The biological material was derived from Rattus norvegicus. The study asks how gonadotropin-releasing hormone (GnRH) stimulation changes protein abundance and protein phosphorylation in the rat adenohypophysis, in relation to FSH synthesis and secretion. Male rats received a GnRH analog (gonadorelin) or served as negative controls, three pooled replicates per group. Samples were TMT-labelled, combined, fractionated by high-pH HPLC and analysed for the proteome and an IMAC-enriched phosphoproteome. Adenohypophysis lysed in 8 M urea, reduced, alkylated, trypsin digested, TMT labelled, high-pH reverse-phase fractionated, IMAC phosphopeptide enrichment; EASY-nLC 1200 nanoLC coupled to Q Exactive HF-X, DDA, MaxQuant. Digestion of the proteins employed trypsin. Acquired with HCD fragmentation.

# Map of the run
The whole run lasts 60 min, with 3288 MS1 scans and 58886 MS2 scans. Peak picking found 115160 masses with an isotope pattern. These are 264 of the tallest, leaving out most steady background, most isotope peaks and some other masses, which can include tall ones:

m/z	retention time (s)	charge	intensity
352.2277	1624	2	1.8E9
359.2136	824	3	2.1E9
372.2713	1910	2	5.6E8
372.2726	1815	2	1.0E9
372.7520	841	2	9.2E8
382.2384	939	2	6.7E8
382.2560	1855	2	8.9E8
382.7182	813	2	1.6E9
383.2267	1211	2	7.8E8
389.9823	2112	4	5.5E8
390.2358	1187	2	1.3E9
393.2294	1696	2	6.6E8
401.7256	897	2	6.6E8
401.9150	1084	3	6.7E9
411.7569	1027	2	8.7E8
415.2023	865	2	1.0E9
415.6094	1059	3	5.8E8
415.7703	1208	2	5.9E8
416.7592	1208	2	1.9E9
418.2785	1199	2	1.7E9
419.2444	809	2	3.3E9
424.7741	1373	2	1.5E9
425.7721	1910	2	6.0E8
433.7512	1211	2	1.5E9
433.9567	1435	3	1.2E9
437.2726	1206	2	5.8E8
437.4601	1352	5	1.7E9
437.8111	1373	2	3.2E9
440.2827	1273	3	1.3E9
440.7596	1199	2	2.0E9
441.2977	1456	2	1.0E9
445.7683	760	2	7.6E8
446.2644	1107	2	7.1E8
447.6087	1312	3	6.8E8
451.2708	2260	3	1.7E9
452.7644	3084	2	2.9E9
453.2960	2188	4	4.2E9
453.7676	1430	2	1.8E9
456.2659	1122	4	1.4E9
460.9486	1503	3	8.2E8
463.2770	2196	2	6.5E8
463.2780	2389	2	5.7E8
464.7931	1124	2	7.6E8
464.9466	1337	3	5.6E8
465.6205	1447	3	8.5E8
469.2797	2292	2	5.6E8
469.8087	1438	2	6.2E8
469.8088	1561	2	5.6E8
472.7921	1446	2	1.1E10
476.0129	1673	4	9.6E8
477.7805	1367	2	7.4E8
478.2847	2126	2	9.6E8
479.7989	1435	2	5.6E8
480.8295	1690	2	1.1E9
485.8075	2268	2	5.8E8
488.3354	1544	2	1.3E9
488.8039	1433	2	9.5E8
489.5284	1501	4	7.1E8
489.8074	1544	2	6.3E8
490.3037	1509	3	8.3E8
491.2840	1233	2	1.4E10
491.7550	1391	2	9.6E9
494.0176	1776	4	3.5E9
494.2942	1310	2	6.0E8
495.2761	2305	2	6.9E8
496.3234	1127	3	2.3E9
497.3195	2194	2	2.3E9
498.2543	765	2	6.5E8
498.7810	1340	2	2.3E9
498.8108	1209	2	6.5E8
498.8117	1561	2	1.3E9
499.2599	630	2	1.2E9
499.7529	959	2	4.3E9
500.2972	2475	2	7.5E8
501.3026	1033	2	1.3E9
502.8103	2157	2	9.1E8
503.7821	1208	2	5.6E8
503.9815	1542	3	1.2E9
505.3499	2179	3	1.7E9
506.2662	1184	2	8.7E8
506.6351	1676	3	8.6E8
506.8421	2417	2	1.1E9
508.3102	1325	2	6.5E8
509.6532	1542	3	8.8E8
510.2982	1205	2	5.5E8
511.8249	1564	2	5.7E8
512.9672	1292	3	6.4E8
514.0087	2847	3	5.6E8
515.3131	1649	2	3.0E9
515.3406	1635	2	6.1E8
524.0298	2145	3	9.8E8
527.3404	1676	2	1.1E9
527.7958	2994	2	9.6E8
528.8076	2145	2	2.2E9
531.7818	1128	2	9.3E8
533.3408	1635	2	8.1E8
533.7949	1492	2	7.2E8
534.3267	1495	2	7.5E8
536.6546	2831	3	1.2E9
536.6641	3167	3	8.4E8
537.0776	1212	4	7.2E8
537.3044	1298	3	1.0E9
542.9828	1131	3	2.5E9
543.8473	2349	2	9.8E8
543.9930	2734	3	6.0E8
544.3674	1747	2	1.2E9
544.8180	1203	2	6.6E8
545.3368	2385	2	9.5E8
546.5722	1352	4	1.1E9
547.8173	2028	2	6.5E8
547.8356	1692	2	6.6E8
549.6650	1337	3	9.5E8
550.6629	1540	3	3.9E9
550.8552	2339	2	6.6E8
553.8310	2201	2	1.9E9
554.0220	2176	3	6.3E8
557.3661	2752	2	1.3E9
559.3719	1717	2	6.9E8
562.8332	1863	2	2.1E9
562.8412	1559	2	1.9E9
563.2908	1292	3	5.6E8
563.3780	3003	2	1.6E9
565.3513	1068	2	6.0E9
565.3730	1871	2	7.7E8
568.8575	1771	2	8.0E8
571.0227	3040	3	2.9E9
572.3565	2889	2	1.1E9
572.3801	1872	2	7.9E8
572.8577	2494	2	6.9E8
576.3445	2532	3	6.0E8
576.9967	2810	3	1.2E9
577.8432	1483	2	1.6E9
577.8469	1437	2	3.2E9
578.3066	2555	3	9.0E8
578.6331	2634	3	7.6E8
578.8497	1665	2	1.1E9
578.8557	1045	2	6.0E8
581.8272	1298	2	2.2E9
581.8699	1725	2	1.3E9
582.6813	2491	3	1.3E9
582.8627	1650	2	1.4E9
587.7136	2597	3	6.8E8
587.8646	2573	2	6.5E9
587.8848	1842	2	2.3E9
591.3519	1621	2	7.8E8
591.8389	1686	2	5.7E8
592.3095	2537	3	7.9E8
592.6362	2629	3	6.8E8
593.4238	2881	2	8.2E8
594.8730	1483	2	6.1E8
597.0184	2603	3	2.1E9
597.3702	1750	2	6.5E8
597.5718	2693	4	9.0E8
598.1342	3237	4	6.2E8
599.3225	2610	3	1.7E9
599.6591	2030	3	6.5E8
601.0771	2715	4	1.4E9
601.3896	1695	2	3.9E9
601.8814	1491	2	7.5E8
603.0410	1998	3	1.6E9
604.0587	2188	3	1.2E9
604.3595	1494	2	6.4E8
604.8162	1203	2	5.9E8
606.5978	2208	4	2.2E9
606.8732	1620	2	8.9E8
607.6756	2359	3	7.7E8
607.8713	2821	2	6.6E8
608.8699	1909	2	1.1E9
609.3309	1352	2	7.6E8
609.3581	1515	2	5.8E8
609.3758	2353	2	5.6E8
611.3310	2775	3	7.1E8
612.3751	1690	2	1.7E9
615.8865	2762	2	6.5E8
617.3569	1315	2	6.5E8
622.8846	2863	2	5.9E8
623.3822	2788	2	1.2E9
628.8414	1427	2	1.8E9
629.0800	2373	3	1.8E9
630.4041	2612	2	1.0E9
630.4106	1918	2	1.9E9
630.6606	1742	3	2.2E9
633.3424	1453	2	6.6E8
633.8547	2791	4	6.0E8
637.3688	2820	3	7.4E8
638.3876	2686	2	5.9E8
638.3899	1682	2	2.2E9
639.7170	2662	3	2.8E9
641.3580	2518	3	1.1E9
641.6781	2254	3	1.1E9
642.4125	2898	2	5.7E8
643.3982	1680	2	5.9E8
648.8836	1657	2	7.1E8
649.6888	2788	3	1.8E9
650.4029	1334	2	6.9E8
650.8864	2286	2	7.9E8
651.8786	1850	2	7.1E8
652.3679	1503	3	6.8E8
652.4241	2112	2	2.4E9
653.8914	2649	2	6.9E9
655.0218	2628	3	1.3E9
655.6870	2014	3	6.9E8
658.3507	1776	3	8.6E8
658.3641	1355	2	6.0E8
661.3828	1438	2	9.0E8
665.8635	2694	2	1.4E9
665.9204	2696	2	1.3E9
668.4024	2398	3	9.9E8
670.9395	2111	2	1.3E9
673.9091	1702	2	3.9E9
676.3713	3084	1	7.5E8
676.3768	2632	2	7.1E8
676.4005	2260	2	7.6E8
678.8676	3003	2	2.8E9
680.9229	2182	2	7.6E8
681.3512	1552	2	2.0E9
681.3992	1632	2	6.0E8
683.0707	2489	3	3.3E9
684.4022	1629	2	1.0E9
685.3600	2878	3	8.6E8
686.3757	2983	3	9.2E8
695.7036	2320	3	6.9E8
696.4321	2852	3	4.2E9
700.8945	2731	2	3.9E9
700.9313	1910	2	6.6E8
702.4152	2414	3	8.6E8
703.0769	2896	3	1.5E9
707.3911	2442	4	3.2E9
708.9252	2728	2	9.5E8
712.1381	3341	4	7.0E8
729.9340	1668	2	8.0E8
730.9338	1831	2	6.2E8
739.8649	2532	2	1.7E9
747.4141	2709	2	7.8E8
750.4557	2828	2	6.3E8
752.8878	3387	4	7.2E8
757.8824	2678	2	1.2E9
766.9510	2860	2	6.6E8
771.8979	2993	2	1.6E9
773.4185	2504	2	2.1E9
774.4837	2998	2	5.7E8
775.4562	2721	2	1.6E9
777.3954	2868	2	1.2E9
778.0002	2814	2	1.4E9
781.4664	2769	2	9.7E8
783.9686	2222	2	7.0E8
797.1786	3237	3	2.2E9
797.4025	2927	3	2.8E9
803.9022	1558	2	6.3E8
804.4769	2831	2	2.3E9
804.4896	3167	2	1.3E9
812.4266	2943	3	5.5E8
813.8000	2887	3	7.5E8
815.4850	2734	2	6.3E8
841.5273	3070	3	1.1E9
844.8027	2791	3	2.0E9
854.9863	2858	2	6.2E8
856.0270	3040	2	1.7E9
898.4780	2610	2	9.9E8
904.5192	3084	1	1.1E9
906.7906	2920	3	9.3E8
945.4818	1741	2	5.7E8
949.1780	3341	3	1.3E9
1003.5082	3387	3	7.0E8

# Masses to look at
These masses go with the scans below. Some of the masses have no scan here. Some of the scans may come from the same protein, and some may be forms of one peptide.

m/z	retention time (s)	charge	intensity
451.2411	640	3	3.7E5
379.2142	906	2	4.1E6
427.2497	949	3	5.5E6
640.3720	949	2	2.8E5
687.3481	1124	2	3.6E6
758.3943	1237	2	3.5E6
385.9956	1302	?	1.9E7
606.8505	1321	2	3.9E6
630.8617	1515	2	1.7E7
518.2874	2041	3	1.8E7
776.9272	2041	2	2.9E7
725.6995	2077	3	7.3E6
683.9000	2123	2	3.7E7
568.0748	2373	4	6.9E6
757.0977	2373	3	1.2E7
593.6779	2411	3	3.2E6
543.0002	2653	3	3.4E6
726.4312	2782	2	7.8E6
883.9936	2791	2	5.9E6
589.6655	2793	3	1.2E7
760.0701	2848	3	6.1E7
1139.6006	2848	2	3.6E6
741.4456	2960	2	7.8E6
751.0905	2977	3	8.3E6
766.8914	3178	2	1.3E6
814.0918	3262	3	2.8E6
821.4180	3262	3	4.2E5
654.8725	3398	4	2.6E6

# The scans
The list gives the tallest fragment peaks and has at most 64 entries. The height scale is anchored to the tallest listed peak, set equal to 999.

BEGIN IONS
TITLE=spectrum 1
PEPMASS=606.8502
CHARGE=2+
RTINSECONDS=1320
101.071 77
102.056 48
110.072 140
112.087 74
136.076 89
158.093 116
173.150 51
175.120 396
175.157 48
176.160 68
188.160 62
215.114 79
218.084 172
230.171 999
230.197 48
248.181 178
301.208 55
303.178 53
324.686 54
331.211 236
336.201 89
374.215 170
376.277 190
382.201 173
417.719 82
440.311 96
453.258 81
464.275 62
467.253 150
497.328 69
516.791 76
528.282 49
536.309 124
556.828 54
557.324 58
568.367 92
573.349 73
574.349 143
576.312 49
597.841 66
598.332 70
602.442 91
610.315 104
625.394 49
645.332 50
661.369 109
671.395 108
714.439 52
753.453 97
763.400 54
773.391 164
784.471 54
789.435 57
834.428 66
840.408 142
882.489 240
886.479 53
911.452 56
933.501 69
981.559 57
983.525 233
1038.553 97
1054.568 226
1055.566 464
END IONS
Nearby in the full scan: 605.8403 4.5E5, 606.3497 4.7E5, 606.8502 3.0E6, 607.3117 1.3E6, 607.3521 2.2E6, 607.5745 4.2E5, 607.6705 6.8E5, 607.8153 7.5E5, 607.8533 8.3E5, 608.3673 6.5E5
Matched peaks:
* 175.120 = y(1)
* 331.211 = y(3)
* 645.332 = y(6)
* 773.391 = y(8)
* 886.479 = y(9)
* 440.311 = b(2)
* 497.328 = b(3)
* 568.367 = b(4)
* 625.394 = b(5)
* 753.453 = b(6)
* 882.489 = b(7)
* 981.559 = b(8)
* 158.093 = y(1)-17
* 215.114 = y(2)-17
* 597.841 = p-18^2+
* 598.332 = p-17^2+
* 101.071 = Imm-Q
* 102.056 = Imm-E
* 112.087 = Imm-R-17
* 230.171 = whole tag
Best hit: [TMT6plex]-PLGAGQEVGR
Conf.: secure
Alternative assignments: none close
Protein: Cleavage and polyadenylation specific factor 3 (Cpsf3, A0A8I5ZTR8)

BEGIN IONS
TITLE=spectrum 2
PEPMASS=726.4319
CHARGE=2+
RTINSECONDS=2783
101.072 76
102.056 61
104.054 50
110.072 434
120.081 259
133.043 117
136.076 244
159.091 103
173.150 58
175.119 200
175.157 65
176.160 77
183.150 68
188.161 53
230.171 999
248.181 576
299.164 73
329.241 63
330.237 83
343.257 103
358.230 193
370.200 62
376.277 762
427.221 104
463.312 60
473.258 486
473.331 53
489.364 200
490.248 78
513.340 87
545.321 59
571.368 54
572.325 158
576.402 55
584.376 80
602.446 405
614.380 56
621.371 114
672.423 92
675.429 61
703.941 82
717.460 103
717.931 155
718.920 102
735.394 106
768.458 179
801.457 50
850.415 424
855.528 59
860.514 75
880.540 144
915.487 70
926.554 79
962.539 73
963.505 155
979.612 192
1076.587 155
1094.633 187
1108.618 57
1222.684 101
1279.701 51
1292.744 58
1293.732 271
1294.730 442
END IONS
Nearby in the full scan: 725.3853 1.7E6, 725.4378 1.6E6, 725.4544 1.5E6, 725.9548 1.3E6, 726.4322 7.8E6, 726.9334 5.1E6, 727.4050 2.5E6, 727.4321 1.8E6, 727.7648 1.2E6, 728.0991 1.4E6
Matched peaks:
* 376.277 = y(1)
* 489.364 = y(2)
* 602.446 = y(3)
* 880.540 = y(5)
* 979.612 = y(6)
* 1094.633 = y(7)
* 358.230 = b(1)
* 473.258 = b(2)
* 572.325 = b(3)
* 735.394 = b(4)
* 850.415 = b(5)
* 963.505 = b(6)
* 1076.587 = b(7)
* 330.237 = a(1)
* 101.072 = Imm-Q
* 136.076 = Imm-Y
* 230.171 = whole tag
Best hit: [TMT6plex]-QDVYDLLK[TMT6plex]
Conf.: secure
Alternative assignments: none close
Protein: 26S proteasome non-ATPase regulatory subunit 1 (Psmd1, O88761)

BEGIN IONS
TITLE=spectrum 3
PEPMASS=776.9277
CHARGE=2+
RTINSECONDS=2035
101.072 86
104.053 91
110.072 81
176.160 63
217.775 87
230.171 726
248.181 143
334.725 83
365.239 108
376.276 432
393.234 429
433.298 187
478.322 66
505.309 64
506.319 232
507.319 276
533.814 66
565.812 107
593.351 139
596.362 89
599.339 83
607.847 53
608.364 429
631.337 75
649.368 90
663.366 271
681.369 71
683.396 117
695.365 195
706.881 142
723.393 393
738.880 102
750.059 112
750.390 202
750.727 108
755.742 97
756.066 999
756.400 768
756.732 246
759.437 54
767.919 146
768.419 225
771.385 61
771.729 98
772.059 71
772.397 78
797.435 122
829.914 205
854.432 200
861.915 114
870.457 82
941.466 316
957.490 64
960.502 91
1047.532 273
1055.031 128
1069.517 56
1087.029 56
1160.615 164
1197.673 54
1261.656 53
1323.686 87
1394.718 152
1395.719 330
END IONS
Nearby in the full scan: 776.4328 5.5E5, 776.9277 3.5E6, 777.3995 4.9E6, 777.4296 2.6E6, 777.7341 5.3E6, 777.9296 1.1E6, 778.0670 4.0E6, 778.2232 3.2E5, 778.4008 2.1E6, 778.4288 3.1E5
Matched peaks:
* 376.276 = y(1)
* 433.298 = y(2)
* 596.362 = y(3)
* 683.396 = y(4)
* 797.435 = y(5)
* 960.502 = y(6)
* 1047.532 = y(7)
* 1160.615 = y(8)
* 393.234 = b(1)
* 506.319 = b(2)
* 593.351 = b(3)
* 870.457 = b(5)
* 957.490 = b(6)
* 365.239 = a(1)
* 478.322 = a(2)
* 767.919 = p-18^2+
* 768.419 = p-17^2+
* 230.171 = whole tag
Best hit: [TMT6plex]-YISYNSYGK[TMT6plex]
Conf.: secure
Alternative assignments: none close
Protein: Glutamyl aminopeptidase (Enpep, P50123)
Probably co-isolated: [TMT6plex]-GRPM[Oxidation]VISSGMQSMDTMK[TMT6plex], charge 3, m/z 777.40; its peaks: y(2) 507.319, y(3) 608.364, y(4) 723.393, y(5) 854.432, y(6) 941.466, y(7) 1069.517, b(10) 1261.656

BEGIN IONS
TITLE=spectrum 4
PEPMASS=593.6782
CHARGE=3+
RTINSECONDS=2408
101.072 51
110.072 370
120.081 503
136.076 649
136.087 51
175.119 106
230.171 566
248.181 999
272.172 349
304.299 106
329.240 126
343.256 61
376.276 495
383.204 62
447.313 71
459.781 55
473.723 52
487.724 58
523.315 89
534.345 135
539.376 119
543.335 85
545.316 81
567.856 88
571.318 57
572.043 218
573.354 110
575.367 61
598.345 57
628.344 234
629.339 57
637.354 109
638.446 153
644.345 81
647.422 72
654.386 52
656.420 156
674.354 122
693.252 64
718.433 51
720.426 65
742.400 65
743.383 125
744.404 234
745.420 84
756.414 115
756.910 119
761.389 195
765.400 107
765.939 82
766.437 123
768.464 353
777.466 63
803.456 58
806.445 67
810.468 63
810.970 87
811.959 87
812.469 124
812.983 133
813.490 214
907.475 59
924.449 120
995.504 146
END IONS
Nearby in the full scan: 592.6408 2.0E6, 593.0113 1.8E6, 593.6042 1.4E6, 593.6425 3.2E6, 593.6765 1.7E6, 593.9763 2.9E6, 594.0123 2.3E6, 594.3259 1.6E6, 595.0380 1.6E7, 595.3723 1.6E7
Matched peaks:
* 175.119 = y(1)
* 272.172 = y(2)
* 571.318 = y(5)
* 628.344 = y(6)
* 765.400 = y(7)
* 383.204 = y(7)^2+
* 329.240 = b(1)
* 539.376 = b(3)
* 638.446 = b(4)
* 654.386 = b(10)^2+
* 745.420 = b(12)-18^2+
* 101.072 = Imm-Q
* 110.072 = Imm-H
* 120.081 = Imm-F
* 230.171 = whole tag
Best hit: [TMT6plex]-VPIVFTQHGVAEPR
Conf.: secure
Alternative assignments: none close
Protein: Vacuolar protein sorting 13 homolog D (Vps13d, A0A8I6GHP9)

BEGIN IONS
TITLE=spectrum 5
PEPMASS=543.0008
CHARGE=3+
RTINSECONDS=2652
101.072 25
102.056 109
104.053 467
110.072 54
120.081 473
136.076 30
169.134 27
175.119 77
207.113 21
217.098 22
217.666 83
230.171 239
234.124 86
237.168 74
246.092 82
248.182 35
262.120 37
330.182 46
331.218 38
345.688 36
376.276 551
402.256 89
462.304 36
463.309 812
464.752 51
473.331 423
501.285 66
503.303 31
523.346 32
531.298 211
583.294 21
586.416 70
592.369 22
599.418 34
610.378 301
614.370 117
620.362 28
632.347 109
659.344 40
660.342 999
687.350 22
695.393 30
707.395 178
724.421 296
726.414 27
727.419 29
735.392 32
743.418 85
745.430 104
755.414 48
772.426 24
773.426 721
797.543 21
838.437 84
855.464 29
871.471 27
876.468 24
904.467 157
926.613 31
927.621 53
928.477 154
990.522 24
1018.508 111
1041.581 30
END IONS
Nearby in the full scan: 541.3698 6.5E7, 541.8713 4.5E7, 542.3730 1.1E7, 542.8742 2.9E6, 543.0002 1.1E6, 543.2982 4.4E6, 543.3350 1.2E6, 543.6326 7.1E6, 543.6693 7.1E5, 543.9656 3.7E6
Matched peaks:
* 376.276 = y(1)
* 473.331 = y(2)
* 237.168 = y(2)^2+
* 586.416 = y(3)
* 501.285 = b(3)
* 614.370 = b(4)
* 743.418 = b(5)
* 871.471 = b(6)
* 1041.581 = b(8)
* 402.256 = a(2)
* 101.072 = Imm-Q
* 102.056 = Imm-E
* 230.171 = whole tag
Best hit: [TMT6plex]-AEALEQGILPK[TMT6plex]
Conf.: secure
Alternative assignments: none close
Protein: Cyclin-dependent kinase 7 (Cdk7, A6I5A2)

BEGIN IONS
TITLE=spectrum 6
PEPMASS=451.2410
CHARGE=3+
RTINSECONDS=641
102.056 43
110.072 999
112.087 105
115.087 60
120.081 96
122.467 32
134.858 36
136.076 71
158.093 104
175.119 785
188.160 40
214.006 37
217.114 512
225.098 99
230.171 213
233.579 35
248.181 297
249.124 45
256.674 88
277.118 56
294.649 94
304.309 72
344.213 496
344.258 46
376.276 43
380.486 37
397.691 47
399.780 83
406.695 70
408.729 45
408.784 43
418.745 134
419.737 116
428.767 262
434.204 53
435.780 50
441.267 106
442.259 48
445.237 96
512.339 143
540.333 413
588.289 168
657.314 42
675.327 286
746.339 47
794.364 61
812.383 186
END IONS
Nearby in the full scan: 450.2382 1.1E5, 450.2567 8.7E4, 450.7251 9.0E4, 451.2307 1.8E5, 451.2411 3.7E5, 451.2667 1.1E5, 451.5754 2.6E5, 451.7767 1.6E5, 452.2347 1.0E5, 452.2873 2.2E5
Matched peaks:
* 175.119 = y(1)
* 588.289 = y(4)
* 294.649 = y(4)^2+
* 675.327 = y(5)
* 812.383 = y(6)
* 406.695 = y(6)^2+
* 344.213 = b(1)
* 441.267 = b(2)
* 540.333 = b(3)
* 158.093 = y(1)-17
* 434.204 = y(3)-17
* 217.114 = y(3)-18^2+
* 657.314 = y(5)-18
* 794.364 = y(6)-18
* 397.691 = y(6)-18^2+
* 512.339 = a(3)
* 445.237 = p-18^3+
* 225.098 = int HS
* 249.124 = int FE-28
* 277.118 = int FE
* 102.056 = Imm-E
* 110.072 = Imm-H
* 112.087 = Imm-R-17
* 120.081 = Imm-F
* 230.171 = whole tag
Best hit: [TMT6plex]-NPVHSHFER
Conf.: secure
Alternative assignments: none close
Protein: Vacuolar protein sorting 13 homolog D (Vps13d, A0A8I6GHP9)

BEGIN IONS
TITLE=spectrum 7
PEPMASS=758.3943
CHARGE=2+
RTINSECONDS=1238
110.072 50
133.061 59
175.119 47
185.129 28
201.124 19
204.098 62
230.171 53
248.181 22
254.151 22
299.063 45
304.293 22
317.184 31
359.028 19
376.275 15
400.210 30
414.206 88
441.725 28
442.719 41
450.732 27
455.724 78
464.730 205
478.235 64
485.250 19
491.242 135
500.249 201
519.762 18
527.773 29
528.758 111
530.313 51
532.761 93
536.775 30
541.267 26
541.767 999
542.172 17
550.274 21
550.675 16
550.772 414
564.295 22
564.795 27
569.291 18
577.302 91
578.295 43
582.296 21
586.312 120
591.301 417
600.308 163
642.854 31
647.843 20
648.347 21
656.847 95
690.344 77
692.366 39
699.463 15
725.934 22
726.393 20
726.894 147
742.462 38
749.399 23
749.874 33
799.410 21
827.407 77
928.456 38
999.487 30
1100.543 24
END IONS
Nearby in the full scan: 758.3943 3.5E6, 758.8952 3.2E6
Matched peaks:
* 133.061 = y(1)
* 204.098 = y(2)
* 317.184 = y(3)
* 530.313 = b(3)
* 690.344 = b(4)
* 827.407 = b(5)
* 928.456 = b(6)
* 464.730 = b(6)^2+
* 999.487 = b(7)
* 500.249 = b(7)^2+
* 1100.543 = b(8)
* 550.772 = b(8)^2+
* 600.308 = b(9)^2+
* 656.847 = b(10)^2+
* 692.366 = b(11)^2+
* 455.724 = b(6)-18^2+
* 491.242 = b(7)-18^2+
* 541.767 = b(8)-18^2+
* 591.301 = b(9)-18^2+
* 647.843 = b(10)-18^2+
* 648.347 = b(10)-17^2+
* 799.410 = a(5)
* 749.399 = p-18^2+
* 749.874 = p-17^2+
* 185.129 = int IA
* 201.124 = int TV
* 110.072 = Imm-H
* 230.171 = whole tag
Best hit: [TMT6plex]-NSVC[Carbamidomethyl]HTATVIAN
Conf.: secure
Alternative assignments: none close
Protein: 26S proteasome non-ATPase regulatory subunit 1 (Psmd1, O88761)

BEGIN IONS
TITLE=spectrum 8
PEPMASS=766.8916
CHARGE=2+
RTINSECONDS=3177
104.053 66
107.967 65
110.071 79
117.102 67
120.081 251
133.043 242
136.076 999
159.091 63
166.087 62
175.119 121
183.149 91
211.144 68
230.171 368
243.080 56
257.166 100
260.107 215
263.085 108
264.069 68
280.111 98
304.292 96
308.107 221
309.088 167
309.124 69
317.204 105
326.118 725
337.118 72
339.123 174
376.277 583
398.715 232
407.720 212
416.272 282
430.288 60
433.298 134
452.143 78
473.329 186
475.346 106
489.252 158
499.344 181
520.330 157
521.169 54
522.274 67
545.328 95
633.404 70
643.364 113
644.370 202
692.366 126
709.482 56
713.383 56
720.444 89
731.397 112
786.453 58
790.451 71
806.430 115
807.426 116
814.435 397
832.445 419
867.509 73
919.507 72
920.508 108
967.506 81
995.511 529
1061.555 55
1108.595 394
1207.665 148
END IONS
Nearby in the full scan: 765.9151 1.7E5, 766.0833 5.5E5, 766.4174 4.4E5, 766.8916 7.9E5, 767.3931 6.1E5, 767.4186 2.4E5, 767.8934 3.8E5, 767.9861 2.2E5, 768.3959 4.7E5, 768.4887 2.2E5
Matched peaks:
* 166.087 = y(1)
* 326.118 = y(2)
* 317.204 = b(1)
* 416.272 = b(2)
* 644.370 = b(4)
* 731.397 = b(5)
* 832.445 = b(6)
* 995.511 = b(7)
* 1108.595 = b(8)
* 1207.665 = b(9)
* 308.107 = y(2)-18
* 713.383 = b(5)-18
* 814.435 = b(6)-18
* 260.107 = int VC[Carbamidomethyl]
* 104.053 = Imm-M
* 120.081 = Imm-F
* 133.043 = Imm-C(cam)
* 136.076 = Imm-Y
* 230.171 = whole tag
Best hit: [TMT6plex]-SVPMSTYLVC[Carbamidomethyl]F
Conf.: secure
Alternative assignments: none close
Protein: Glutamyl aminopeptidase (Enpep, P50123)

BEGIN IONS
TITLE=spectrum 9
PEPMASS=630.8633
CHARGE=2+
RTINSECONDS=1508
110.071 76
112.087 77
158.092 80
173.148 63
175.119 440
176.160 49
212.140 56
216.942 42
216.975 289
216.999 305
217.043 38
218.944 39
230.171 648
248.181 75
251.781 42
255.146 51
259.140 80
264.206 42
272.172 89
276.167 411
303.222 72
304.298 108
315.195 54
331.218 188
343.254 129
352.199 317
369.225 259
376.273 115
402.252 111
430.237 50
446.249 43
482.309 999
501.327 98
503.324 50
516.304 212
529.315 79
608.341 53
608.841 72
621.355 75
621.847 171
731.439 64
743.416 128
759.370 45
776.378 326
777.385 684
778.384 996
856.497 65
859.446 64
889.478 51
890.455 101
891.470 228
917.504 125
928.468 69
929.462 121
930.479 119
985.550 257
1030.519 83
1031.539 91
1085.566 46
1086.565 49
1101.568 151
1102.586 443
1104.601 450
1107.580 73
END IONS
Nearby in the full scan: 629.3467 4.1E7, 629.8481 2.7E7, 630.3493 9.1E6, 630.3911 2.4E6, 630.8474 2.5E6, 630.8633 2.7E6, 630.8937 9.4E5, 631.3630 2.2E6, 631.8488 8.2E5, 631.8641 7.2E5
Matched peaks:
* 175.119 = y(1)
* 276.167 = y(2)
* 430.237 = y(7)^2+
* 331.218 = b(1)
* 402.252 = b(2)
* 516.304 = b(3)
* 743.416 = b(5)
* 856.497 = b(6)
* 985.550 = b(7)
* 158.092 = y(1)-17
* 259.140 = y(2)-17
* 303.222 = a(1)
* 621.847 = p-18^2+
* 112.087 = Imm-R-17
* 230.171 = whole tag
Best hit: [TMT6plex]-TANINLETR
Conf.: secure
Alternative assignments: none close
Protein: Cleavage and polyadenylation specific factor 3 (Cpsf3, A0A8I5ZTR8)
Probably co-isolated: [TMT6plex]-TAVC[Carbamidomethyl]DIPPR, charge 2, m/z 629.35; its peaks: y(2) 272.172, y(3) 369.225, y(4) 482.309, b(3) 501.327, b(5) 776.378

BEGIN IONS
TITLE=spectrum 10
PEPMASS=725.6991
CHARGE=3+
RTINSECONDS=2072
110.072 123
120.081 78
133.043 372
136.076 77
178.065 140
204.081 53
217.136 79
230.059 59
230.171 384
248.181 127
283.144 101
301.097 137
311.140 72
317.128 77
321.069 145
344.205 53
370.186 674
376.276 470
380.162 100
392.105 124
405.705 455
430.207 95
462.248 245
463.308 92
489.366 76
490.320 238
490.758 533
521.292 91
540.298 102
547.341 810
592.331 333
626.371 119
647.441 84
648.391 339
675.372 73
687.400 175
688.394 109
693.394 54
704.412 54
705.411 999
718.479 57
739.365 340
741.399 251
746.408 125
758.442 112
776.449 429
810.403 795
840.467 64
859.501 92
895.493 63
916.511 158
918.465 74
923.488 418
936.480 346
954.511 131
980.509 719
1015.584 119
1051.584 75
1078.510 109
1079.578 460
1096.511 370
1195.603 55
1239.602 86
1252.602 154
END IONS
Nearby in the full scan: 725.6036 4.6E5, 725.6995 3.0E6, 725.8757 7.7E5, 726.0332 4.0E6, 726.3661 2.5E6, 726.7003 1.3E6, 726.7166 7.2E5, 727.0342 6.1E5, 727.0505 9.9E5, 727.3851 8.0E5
Matched peaks:
* 376.276 = y(1)
* 490.320 = y(2)
* 547.341 = y(3)
* 648.391 = y(4)
* 705.411 = y(5)
* 776.449 = y(6)
* 936.480 = y(7)
* 1096.511 = y(8)
* 1252.602 = y(10)
* 521.292 = b(3)
* 592.331 = b(4)
* 739.365 = b(5)
* 810.403 = b(6)
* 923.488 = b(7)
* 980.509 = b(8)
* 1079.578 = b(9)
* 1239.602 = b(10)
* 687.400 = y(5)-18
* 344.205 = y(5)-18^2+
* 758.442 = y(6)-18
* 918.465 = y(7)-18
* 675.372 = b(5)-64
* 746.408 = b(6)-64
* 916.511 = b(8)-64
* 1015.584 = b(9)-64
* 895.493 = a(7)
* 1051.584 = a(9)
* 317.128 = int GVC[Carbamidomethyl]
* 321.069 = int C[Carbamidomethyl]C[Carbamidomethyl]
* 392.105 = int C[Carbamidomethyl]C[Carbamidomethyl]A
* 133.043 = Imm-C(cam)
* 136.076 = Imm-Y
* 230.171 = whole tag
Best hit: [TMT6plex]-YGAAM[Oxidation]ALGVC[Carbamidomethyl]C[Carbamidomethyl]AGTGNK[TMT6plex]
Conf.: secure
Alternative assignments: none close
Protein: 26S proteasome non-ATPase regulatory subunit 1 (Psmd1, O88761)

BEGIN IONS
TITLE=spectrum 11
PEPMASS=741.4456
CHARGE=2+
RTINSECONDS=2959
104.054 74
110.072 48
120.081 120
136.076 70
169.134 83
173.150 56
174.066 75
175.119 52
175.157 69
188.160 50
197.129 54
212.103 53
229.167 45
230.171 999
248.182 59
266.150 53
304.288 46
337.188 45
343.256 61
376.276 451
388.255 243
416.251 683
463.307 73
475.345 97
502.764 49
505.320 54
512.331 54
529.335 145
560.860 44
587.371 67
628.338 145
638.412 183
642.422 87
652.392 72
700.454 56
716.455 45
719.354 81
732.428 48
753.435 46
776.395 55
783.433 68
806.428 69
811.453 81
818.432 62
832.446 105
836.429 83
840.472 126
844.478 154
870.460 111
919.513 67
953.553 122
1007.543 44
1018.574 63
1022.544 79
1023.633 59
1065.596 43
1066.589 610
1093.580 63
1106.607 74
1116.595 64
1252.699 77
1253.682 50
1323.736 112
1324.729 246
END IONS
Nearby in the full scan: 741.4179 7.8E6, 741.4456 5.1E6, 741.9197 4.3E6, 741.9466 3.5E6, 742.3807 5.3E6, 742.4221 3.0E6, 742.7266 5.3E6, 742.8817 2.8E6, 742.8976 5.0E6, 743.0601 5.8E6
Matched peaks:
* 376.276 = y(1)
* 475.345 = y(2)
* 638.412 = y(3)
* 753.435 = y(4)
* 840.472 = y(5)
* 953.553 = y(6)
* 416.251 = b(1)
* 529.335 = b(2)
* 642.422 = b(3)
* 844.478 = b(5)
* 1007.543 = b(6)
* 1106.607 = b(7)
* 388.255 = a(1)
* 136.076 = Imm-Y
* 230.171 = whole tag
Best hit: [TMT6plex]-WLLSDYVK[TMT6plex]
Conf.: secure
Alternative assignments: none close
Protein: Cleavage and polyadenylation specific factor 3 (Cpsf3, A0A8I5ZTR8)
Probably co-isolated: [TMT6plex]-WPVSMFEK[TMT6plex], charge 2, m/z 741.42; its peaks: y(2) 505.320, y(3) 652.392, y(4) 783.433, y(5) 870.460, y(7) 1066.589

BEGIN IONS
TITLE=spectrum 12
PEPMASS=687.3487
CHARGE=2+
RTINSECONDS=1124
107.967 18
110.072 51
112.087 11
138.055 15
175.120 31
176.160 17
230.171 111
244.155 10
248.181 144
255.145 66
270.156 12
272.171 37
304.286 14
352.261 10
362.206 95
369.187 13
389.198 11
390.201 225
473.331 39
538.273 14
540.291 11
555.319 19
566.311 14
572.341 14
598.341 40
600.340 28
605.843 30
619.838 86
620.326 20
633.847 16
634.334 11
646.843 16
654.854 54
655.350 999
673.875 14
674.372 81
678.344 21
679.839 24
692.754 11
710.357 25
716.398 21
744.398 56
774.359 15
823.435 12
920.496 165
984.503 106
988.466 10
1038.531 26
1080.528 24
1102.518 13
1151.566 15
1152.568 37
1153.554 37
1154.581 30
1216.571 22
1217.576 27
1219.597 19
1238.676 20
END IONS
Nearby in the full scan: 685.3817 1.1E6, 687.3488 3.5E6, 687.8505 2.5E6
Matched peaks:
* 175.120 = y(1)
* 272.171 = y(2)
* 774.359 = y(7)
* 984.503 = y(9)
* 390.201 = b(1)
* 600.340 = b(3)
* 744.398 = b(5)
* 988.466 = b(7)
* 1102.518 = b(8)
* 255.145 = y(2)-17
* 369.187 = y(3)-17
* 710.357 = y(7)-64
* 920.496 = y(9)-64
* 823.435 = b(6)-18
* 1038.531 = b(8)-64
* 362.206 = a(1)
* 572.341 = a(3)
* 716.398 = a(5)
* 655.350 = p-64^2+
* 678.344 = p-18^2+
* 112.087 = Imm-R-17
* 230.171 = whole tag
Best hit: [TMT6plex]-C[Carbamidomethyl]PLGSPM[Oxidation]NPR
Conf.: secure
Alternative assignments: none close
Protein: Endothelin-converting enzyme 1 (Ece1, P42893)

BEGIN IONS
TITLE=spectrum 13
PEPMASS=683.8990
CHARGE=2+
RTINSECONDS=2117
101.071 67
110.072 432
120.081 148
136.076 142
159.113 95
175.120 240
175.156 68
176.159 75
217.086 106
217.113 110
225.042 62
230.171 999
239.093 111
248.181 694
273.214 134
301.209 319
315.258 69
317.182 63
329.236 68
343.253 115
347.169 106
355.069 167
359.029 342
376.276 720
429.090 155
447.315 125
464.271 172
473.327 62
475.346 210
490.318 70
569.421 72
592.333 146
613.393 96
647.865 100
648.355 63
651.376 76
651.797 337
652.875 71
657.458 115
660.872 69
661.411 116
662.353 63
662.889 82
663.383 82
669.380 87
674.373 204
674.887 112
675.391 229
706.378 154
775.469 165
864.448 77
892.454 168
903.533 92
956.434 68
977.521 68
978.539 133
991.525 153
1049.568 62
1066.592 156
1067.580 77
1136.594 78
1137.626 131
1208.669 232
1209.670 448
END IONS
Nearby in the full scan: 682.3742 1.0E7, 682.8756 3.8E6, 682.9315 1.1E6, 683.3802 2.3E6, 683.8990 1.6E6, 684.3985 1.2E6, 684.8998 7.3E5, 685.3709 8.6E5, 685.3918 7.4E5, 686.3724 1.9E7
Matched peaks:
* 376.276 = y(1)
* 475.346 = y(2)
* 775.469 = y(4)
* 903.533 = y(5)
* 1066.592 = y(6)
* 301.209 = b(1)
* 464.271 = b(2)
* 592.333 = b(3)
* 706.378 = b(4)
* 892.454 = b(5)
* 991.525 = b(6)
* 1049.568 = y(6)-17
* 273.214 = a(1)
* 674.887 = p-18^2+
* 675.391 = p-17^2+
* 101.071 = Imm-Q
* 136.076 = Imm-Y
* 230.171 = whole tag
Best hit: [TMT6plex]-AYQNWVK[TMT6plex]
Conf.: secure
Alternative assignments: none close
Protein: Endothelin-converting enzyme 1 (Ece1, P42893)

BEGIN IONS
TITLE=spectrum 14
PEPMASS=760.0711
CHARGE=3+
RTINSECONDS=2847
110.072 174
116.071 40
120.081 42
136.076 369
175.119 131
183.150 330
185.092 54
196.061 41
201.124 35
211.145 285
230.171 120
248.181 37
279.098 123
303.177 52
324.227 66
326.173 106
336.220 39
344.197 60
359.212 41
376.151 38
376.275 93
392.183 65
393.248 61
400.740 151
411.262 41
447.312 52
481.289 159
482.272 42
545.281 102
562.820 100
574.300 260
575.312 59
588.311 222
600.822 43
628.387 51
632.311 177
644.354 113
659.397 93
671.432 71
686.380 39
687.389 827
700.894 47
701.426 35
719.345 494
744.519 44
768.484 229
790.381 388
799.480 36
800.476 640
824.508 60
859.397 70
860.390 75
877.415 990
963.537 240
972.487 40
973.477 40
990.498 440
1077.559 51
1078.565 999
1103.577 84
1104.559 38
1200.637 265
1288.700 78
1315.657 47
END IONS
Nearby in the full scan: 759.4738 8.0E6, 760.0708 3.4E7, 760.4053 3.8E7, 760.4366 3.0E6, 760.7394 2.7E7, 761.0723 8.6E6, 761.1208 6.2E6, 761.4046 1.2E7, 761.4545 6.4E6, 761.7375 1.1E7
Matched peaks:
* 175.119 = y(1)
* 303.177 = y(2)
* 545.281 = y(4)
* 632.311 = y(5)
* 719.345 = y(6)
* 790.381 = y(7)
* 877.415 = y(8)
* 990.498 = y(9)
* 1103.577 = y(10)
* 1200.637 = y(11)
* 600.822 = y(11)^2+
* 1315.657 = y(12)
* 359.212 = b(1)
* 574.300 = b(3)
* 687.389 = b(4)
* 800.476 = b(5)
* 963.537 = b(6)
* 1078.565 = b(7)
* 1288.700 = b(9)
* 859.397 = y(8)-18
* 860.390 = y(8)-17
* 972.487 = y(9)-18
* 973.477 = y(9)-17
* 659.397 = a(4)
* 183.150 = int PL-28
* 201.124 = int LS
* 211.145 = int PL
* 279.098 = int YD
* 324.227 = int PLL
* 326.173 = int DPL
* 376.151 = int YDP
* 392.183 = int LYD
* 411.262 = int PLLS
* 136.076 = Imm-Y
* 230.171 = whole tag
Best hit: [TMT6plex]-ETNLLYDPLLSASSNQQR
Conf.: secure
Alternative assignments: none close
Protein: Glutamyl aminopeptidase (Enpep, P50123)

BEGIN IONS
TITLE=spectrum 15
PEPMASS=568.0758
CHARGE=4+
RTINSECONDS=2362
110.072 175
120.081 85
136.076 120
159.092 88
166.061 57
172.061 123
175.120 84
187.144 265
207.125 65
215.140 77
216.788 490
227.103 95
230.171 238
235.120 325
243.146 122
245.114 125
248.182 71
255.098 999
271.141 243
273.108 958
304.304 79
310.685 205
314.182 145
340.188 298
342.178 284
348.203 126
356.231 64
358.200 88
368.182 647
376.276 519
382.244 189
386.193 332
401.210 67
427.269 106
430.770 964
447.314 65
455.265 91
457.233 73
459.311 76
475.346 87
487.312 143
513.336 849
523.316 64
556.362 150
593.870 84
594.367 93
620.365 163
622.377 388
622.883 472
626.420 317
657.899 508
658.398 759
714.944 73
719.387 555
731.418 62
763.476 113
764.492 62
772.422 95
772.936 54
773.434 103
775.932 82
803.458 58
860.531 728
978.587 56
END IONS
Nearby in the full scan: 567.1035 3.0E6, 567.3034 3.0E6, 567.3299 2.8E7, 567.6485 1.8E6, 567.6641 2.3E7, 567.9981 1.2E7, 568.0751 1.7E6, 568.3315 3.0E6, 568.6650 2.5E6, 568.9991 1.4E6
Matched peaks:
* 376.276 = y(1)
* 523.316 = y(2)
* 620.365 = y(3)
* 310.685 = y(3)^2+
* 719.387 = b(8)^2+
* 775.932 = b(9)^2+
* 459.311 = y(2)-64
* 136.076 = Imm-Y
* 230.171 = whole tag
Best hit: [TMT6plex]-EK[TMT6plex]ENLSYDLVPM[Oxidation]K[TMT6plex]
Conf.: probable
Alternative assignments: none close
Protein: Heat shock protein 105 kDa (Hsph1, Q66HA8)

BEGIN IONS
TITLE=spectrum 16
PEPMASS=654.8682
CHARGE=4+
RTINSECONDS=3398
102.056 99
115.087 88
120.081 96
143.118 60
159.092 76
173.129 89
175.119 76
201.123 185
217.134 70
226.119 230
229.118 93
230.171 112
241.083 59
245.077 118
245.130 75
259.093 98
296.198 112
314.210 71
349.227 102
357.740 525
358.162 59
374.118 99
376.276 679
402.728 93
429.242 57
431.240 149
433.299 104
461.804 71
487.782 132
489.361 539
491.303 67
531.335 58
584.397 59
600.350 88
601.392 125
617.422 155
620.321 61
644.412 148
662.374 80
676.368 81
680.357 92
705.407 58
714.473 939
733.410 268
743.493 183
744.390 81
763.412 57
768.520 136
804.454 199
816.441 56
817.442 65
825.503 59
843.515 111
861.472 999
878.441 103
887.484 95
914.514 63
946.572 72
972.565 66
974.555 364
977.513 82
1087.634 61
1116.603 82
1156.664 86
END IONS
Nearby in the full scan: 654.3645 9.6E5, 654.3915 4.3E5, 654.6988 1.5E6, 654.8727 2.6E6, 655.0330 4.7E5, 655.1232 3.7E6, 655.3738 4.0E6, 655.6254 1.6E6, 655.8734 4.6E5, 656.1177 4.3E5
Matched peaks:
* 376.276 = y(1)
* 489.361 = y(2)
* 617.422 = y(3)
* 714.473 = y(4)
* 357.740 = y(4)^2+
* 843.515 = y(5)
* 972.565 = y(6)
* 662.374 = b(4)
* 733.410 = b(5)
* 804.454 = b(6)
* 861.472 = b(7)
* 974.555 = b(8)
* 1087.634 = b(9)
* 349.227 = y(4)-17^2+
* 825.503 = y(5)-18
* 1156.664 = b(10)-18
* 173.129 = int IS-28
* 201.123 = int IS
* 226.119 = int PQ
* 229.118 = int LD
* 241.083 = int EE-18
* 245.077 = int DE
* 259.093 = int EE
* 296.198 = int IIS-18
* 314.210 = int IIS
* 358.162 = int LDE
* 374.118 = int DEE
* 102.056 = Imm-E
* 230.171 = whole tag
Best hit: [TMT6plex]-MITSAAGIISLLDEEEPQLK[TMT6plex]
Conf.: probable
Alternative assignments: none close
Protein: 26S proteasome non-ATPase regulatory subunit 1 (Psmd1, O88761)
Probably co-isolated: [TMT6plex]-LTSLVPFVDAFQLER, charge 3, m/z 655.38; its peaks: y(1) 175.119, b(3) 531.335, y(6) 763.412, y(7) 878.441, y(8) 977.513

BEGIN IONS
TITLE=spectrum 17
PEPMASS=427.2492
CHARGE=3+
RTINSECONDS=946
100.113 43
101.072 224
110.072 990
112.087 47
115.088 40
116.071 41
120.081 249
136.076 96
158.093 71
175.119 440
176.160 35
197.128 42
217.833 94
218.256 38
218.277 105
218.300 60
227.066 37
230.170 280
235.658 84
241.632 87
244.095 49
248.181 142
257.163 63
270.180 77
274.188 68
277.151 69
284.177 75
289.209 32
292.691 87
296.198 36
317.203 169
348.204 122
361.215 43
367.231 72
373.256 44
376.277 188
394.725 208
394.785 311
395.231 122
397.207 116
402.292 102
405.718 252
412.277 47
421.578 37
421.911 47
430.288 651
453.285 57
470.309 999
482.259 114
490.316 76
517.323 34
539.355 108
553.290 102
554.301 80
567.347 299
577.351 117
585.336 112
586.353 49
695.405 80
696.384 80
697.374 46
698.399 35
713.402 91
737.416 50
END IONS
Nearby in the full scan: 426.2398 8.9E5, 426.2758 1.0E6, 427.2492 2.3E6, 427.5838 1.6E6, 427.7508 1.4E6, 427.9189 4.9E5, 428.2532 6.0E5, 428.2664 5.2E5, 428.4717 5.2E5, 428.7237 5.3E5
Matched peaks:
* 175.119 = y(1)
* 274.188 = y(2)
* 373.256 = y(3)
* 470.309 = y(4)
* 235.658 = y(4)^2+
* 585.336 = y(5)
* 713.402 = y(6)
* 317.203 = b(1)
* 430.288 = b(2)
* 567.347 = b(3)
* 284.177 = b(3)^2+
* 695.405 = b(4)
* 348.204 = b(4)^2+
* 405.718 = b(5)^2+
* 158.093 = y(1)-17
* 257.163 = y(2)-17
* 453.285 = y(4)-17
* 412.277 = b(2)-18
* 397.207 = b(5)-17^2+
* 289.209 = a(1)
* 402.292 = a(2)
* 539.355 = a(3)
* 421.578 = p-17^3+
* 197.128 = int PV
* 244.095 = int QD
* 296.198 = int PVV
* 101.072 = Imm-Q
* 110.072 = Imm-H
* 112.087 = Imm-R-17
* 230.170 = whole tag
* 421.911 = p-17^3+ isotope
Best hit: [TMT6plex]-SLHQDPVVR
Conf.: secure
Alternative assignments: none close
Protein: Heat shock protein 105 kDa (Hsph1, Q66HA8)

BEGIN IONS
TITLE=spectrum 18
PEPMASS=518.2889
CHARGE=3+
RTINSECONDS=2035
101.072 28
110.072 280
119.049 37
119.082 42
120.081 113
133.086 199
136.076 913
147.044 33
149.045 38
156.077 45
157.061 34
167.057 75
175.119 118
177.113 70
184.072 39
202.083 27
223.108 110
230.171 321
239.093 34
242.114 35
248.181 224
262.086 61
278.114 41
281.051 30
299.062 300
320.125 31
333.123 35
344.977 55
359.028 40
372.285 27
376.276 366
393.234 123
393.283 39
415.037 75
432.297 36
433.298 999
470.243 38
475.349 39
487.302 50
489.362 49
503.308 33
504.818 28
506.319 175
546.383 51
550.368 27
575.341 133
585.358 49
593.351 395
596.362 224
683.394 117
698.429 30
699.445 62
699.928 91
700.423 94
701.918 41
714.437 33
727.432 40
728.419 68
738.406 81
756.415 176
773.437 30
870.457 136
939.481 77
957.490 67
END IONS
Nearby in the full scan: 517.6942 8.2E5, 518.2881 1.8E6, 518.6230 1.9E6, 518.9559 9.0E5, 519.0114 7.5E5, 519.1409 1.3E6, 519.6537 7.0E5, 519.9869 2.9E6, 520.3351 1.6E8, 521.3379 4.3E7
The same neutral mass as scan 3, in a different charge state and at about the same time. The peaks in common include scan 3's b(2), b(3), b(5), b(6), y(1), y(2), y(3) and y(4).
Matched peaks:
* 376.276 = y(1)
* 433.298 = y(2)
* 596.362 = y(3)
* 683.394 = y(4)
* 393.234 = b(1)
* 506.319 = b(2)
* 593.351 = b(3)
* 756.415 = b(4)
* 870.457 = b(5)
* 957.490 = b(6)
* 575.341 = b(3)-18
* 738.406 = b(4)-18
* 939.481 = b(6)-18
* 728.419 = a(4)
* 184.072 = int NS-18
* 202.083 = int NS
* 278.114 = int YN
* 136.076 = Imm-Y
* 230.171 = whole tag
Best hit: [TMT6plex]-YISYNSYGK[TMT6plex]
Conf.: secure
Alternative assignments: none close
Protein: Glutamyl aminopeptidase (Enpep, P50123)

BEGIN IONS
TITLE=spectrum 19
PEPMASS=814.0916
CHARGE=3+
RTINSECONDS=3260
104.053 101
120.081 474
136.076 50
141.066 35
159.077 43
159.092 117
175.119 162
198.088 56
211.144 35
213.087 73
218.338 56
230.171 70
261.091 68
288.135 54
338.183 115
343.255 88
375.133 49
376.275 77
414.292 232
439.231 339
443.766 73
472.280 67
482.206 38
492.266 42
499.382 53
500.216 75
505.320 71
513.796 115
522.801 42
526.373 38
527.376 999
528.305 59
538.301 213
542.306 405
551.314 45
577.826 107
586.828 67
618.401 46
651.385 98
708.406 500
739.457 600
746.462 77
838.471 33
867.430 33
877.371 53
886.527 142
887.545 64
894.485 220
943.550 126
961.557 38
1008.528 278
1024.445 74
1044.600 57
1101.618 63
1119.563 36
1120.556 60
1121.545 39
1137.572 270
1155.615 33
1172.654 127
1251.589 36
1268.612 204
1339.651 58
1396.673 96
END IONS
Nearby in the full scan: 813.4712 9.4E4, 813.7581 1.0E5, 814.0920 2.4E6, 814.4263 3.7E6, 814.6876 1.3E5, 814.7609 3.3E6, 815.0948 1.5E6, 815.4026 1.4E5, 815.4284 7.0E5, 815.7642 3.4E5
Matched peaks:
* 175.119 = y(1)
* 338.183 = y(2)
* 439.231 = y(3)
* 538.301 = y(4)
* 651.385 = y(5)
* 708.406 = y(6)
* 894.485 = y(7)
* 1008.528 = y(8)
* 1137.572 = y(9)
* 1268.612 = y(10)
* 1339.651 = y(11)
* 1396.673 = y(12)
* 343.255 = b(1)
* 414.292 = b(2)
* 527.376 = b(3)
* 739.457 = b(5)
* 886.527 = b(6)
* 943.550 = b(7)
* 1044.600 = b(8)
* 1101.618 = b(9)
* 1172.654 = b(10)
* 1119.563 = y(9)-18
* 1251.589 = y(10)-17
* 499.382 = a(3)
* 141.066 = int GT-18
* 159.077 = int GT
* 211.144 = int IP
* 213.087 = int PD
* 261.091 = int ME
* 375.133 = int MEN
* 104.053 = Imm-M
* 120.081 = Imm-F
* 136.076 = Imm-Y
* 159.092 = Imm-W
* 230.171 = whole tag
Best hit: [TMT6plex]-IAIPDFGTGAMENWGLVTYR
Conf.: secure
Alternative assignments: none close
Protein: Glutamyl aminopeptidase (Enpep, P50123)

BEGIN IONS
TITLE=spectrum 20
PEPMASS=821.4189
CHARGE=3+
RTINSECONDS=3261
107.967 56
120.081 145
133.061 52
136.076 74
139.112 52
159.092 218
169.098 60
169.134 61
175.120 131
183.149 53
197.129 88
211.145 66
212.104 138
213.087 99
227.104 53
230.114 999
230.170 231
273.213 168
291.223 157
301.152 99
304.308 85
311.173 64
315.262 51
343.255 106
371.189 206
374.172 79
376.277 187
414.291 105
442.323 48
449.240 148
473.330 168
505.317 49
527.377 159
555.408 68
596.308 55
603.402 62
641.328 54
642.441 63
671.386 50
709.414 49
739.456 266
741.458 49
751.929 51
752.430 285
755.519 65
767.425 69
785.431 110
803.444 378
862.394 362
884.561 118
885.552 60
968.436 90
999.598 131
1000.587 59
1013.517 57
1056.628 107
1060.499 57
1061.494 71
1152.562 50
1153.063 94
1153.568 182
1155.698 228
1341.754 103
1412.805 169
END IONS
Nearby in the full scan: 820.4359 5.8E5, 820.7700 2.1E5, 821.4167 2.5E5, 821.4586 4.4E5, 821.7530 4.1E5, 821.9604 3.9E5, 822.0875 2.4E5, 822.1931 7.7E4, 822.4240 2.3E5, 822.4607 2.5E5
Matched peaks:
* 175.120 = y(1)
* 862.394 = y(15)^2+
* 968.436 = y(17)^2+
* 1060.499 = y(19)^2+
* 343.255 = b(1)
* 414.291 = b(2)
* 527.377 = b(3)
* 739.456 = b(5)
* 315.262 = a(1)
* 212.104 = int TGA-18
* 230.114 = int TGA
* 120.081 = Imm-F
* 136.076 = Imm-Y
* 159.092 = Imm-W
* 230.170 = whole tag
Best hit: [TMT6plex]-IAIPDFGTGAMENWGLVTYR and a sodium ion in place of a proton (+21.982 Da), position not fixed by the fragments
Conf.: outside chance
Alternative assignments: none close
Protein: Glutamyl aminopeptidase (Enpep, P50123), if the peptide is right

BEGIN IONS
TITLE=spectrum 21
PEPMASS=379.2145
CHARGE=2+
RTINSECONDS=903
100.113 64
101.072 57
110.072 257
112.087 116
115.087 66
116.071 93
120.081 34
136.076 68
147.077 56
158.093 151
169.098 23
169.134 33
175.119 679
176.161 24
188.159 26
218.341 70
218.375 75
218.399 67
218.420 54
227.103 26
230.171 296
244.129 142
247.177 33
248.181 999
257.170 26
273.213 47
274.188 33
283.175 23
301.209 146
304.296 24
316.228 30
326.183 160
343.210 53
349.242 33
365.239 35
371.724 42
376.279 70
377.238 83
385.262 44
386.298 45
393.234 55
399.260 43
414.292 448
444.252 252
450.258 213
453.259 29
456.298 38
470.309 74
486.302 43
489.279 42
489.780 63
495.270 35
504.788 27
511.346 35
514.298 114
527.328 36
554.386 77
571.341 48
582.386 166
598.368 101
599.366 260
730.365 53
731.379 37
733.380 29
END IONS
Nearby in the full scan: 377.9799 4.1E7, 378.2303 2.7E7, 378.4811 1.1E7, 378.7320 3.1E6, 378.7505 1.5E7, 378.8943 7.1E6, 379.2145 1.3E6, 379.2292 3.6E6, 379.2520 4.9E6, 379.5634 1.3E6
Matched peaks: -
Best hit: not identified

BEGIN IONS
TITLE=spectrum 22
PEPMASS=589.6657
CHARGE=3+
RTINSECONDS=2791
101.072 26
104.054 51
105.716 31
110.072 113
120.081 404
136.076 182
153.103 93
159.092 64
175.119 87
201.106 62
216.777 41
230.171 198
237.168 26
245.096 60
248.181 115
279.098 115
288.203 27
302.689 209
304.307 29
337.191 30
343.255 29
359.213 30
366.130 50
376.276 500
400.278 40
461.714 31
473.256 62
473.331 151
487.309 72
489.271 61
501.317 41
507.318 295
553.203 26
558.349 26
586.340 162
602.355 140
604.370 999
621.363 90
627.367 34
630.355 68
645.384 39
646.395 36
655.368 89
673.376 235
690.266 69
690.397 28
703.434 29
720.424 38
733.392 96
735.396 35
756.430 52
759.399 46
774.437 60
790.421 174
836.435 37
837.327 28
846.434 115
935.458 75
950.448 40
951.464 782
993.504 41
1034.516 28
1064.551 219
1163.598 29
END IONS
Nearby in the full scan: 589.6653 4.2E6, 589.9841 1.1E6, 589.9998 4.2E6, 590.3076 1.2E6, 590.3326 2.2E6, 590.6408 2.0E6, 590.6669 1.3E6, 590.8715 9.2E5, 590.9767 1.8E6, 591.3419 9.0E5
Matched peaks:
* 376.276 = y(1)
* 507.318 = y(2)
* 604.370 = y(3)
* 302.689 = y(3)^2+
* 703.434 = y(4)
* 359.213 = b(1)
* 473.256 = b(2)
* 586.340 = b(3)
* 673.376 = b(4)
* 836.435 = b(5)
* 951.464 = b(6)
* 1064.551 = b(7)
* 655.368 = b(4)-18
* 558.349 = a(3)
* 279.098 = int YD
* 366.130 = int SYD
* 104.054 = Imm-M
* 136.076 = Imm-Y
* 230.171 = whole tag
Best hit: [TMT6plex]-ENLSYDLVPMK[TMT6plex]
Conf.: secure
Alternative assignments: none close
Protein: Heat shock protein 105 kDa (Hsph1, Q66HA8)

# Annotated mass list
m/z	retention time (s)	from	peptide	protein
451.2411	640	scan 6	[TMT6plex]-NPVHSHFER	Vps13d
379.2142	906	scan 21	not assigned	-
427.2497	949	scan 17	[TMT6plex]-SLHQDPVVR	Hsph1
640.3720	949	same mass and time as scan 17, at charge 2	[TMT6plex]-SLHQDPVVR	Hsph1
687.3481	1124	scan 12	[TMT6plex]-C[Carbamidomethyl]PLGSPM[Oxidation]NPR	Ece1
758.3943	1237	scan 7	[TMT6plex]-NSVC[Carbamidomethyl]HTATVIAN	Psmd1
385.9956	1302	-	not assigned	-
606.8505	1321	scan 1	[TMT6plex]-PLGAGQEVGR	Cpsf3
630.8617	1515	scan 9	[TMT6plex]-TANINLETR	Cpsf3
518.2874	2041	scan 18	[TMT6plex]-YISYNSYGK[TMT6plex]	Enpep
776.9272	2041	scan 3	[TMT6plex]-YISYNSYGK[TMT6plex]	Enpep
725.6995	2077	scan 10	[TMT6plex]-YGAAM[Oxidation]ALGVC[Carbamidomethyl]C[Carbamidomethyl]AGTGNK[TMT6plex]	Psmd1
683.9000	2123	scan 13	[TMT6plex]-AYQNWVK[TMT6plex]	Ece1
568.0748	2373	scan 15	[TMT6plex]-EK[TMT6plex]ENLSYDLVPM[Oxidation]K[TMT6plex]	Hsph1
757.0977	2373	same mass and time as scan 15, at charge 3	[TMT6plex]-EK[TMT6plex]ENLSYDLVPM[Oxidation]K[TMT6plex]	Hsph1
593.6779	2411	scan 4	[TMT6plex]-VPIVFTQHGVAEPR	Vps13d
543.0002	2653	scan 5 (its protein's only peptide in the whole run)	[TMT6plex]-AEALEQGILPK[TMT6plex]	Cdk7 (rests on one peptide)
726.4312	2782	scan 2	[TMT6plex]-QDVYDLLK[TMT6plex]	Psmd1
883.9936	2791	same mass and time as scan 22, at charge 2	[TMT6plex]-ENLSYDLVPMK[TMT6plex]	Hsph1
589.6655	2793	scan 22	[TMT6plex]-ENLSYDLVPMK[TMT6plex]	Hsph1
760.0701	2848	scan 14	[TMT6plex]-ETNLLYDPLLSASSNQQR	Enpep
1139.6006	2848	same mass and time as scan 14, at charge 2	[TMT6plex]-ETNLLYDPLLSASSNQQR	Enpep
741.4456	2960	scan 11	[TMT6plex]-WLLSDYVK[TMT6plex]	Cpsf3
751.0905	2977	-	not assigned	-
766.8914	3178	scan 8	[TMT6plex]-SVPMSTYLVC[Carbamidomethyl]F	Enpep
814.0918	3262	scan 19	[TMT6plex]-IAIPDFGTGAMENWGLVTYR	Enpep
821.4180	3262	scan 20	[TMT6plex]-IAIPDFGTGAMENWGLVTYR with a sodium ion in place of a proton (+21.982 Da); the site is not settled (only a guess)	Enpep, if the peptide is right
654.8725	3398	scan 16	[TMT6plex]-MITSAAGIISLLDEEEPQLK[TMT6plex]	Psmd1

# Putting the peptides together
- Scans 1, 9 and 11: 3 peptides of Cleavage and polyadenylation specific factor 3 (Cpsf3, A0A8I5ZTR8). These scans cover residues 16-25, 105-112 and 643-651 of its 690 residues.
- Scans 2, 7, 10 and 16: 4 peptides of 26S proteasome non-ATPase regulatory subunit 1 (Psmd1, O88761). These scans cover residues 1-20, 362-373, 491-498 and 650-666 of its 953 residues.
- Scans 3, 8, 14, 18 and 19: 4 peptides of Glutamyl aminopeptidase (Enpep, P50123). These scans cover residues 271-281, 341-378 and 847-855 of its 945 residues. Scan 20 may belong here too.
- Scans 4 and 6: 2 peptides of Vacuolar protein sorting 13 homolog D (Vps13d, A0A8I6GHP9). These scans cover residues 617-625 and 3526-3539 of its 4390 residues.
- Scans 12 and 13: 2 peptides of Endothelin-converting enzyme 1 (Ece1, P42893). These scans cover residues 673-679 and 747-756 of its 762 residues.
- Scans 15, 17 and 22: 3 peptides of Heat shock protein 105 kDa (Hsph1, Q66HA8). These scans cover residues 83-95 and 774-782 of its 858 residues.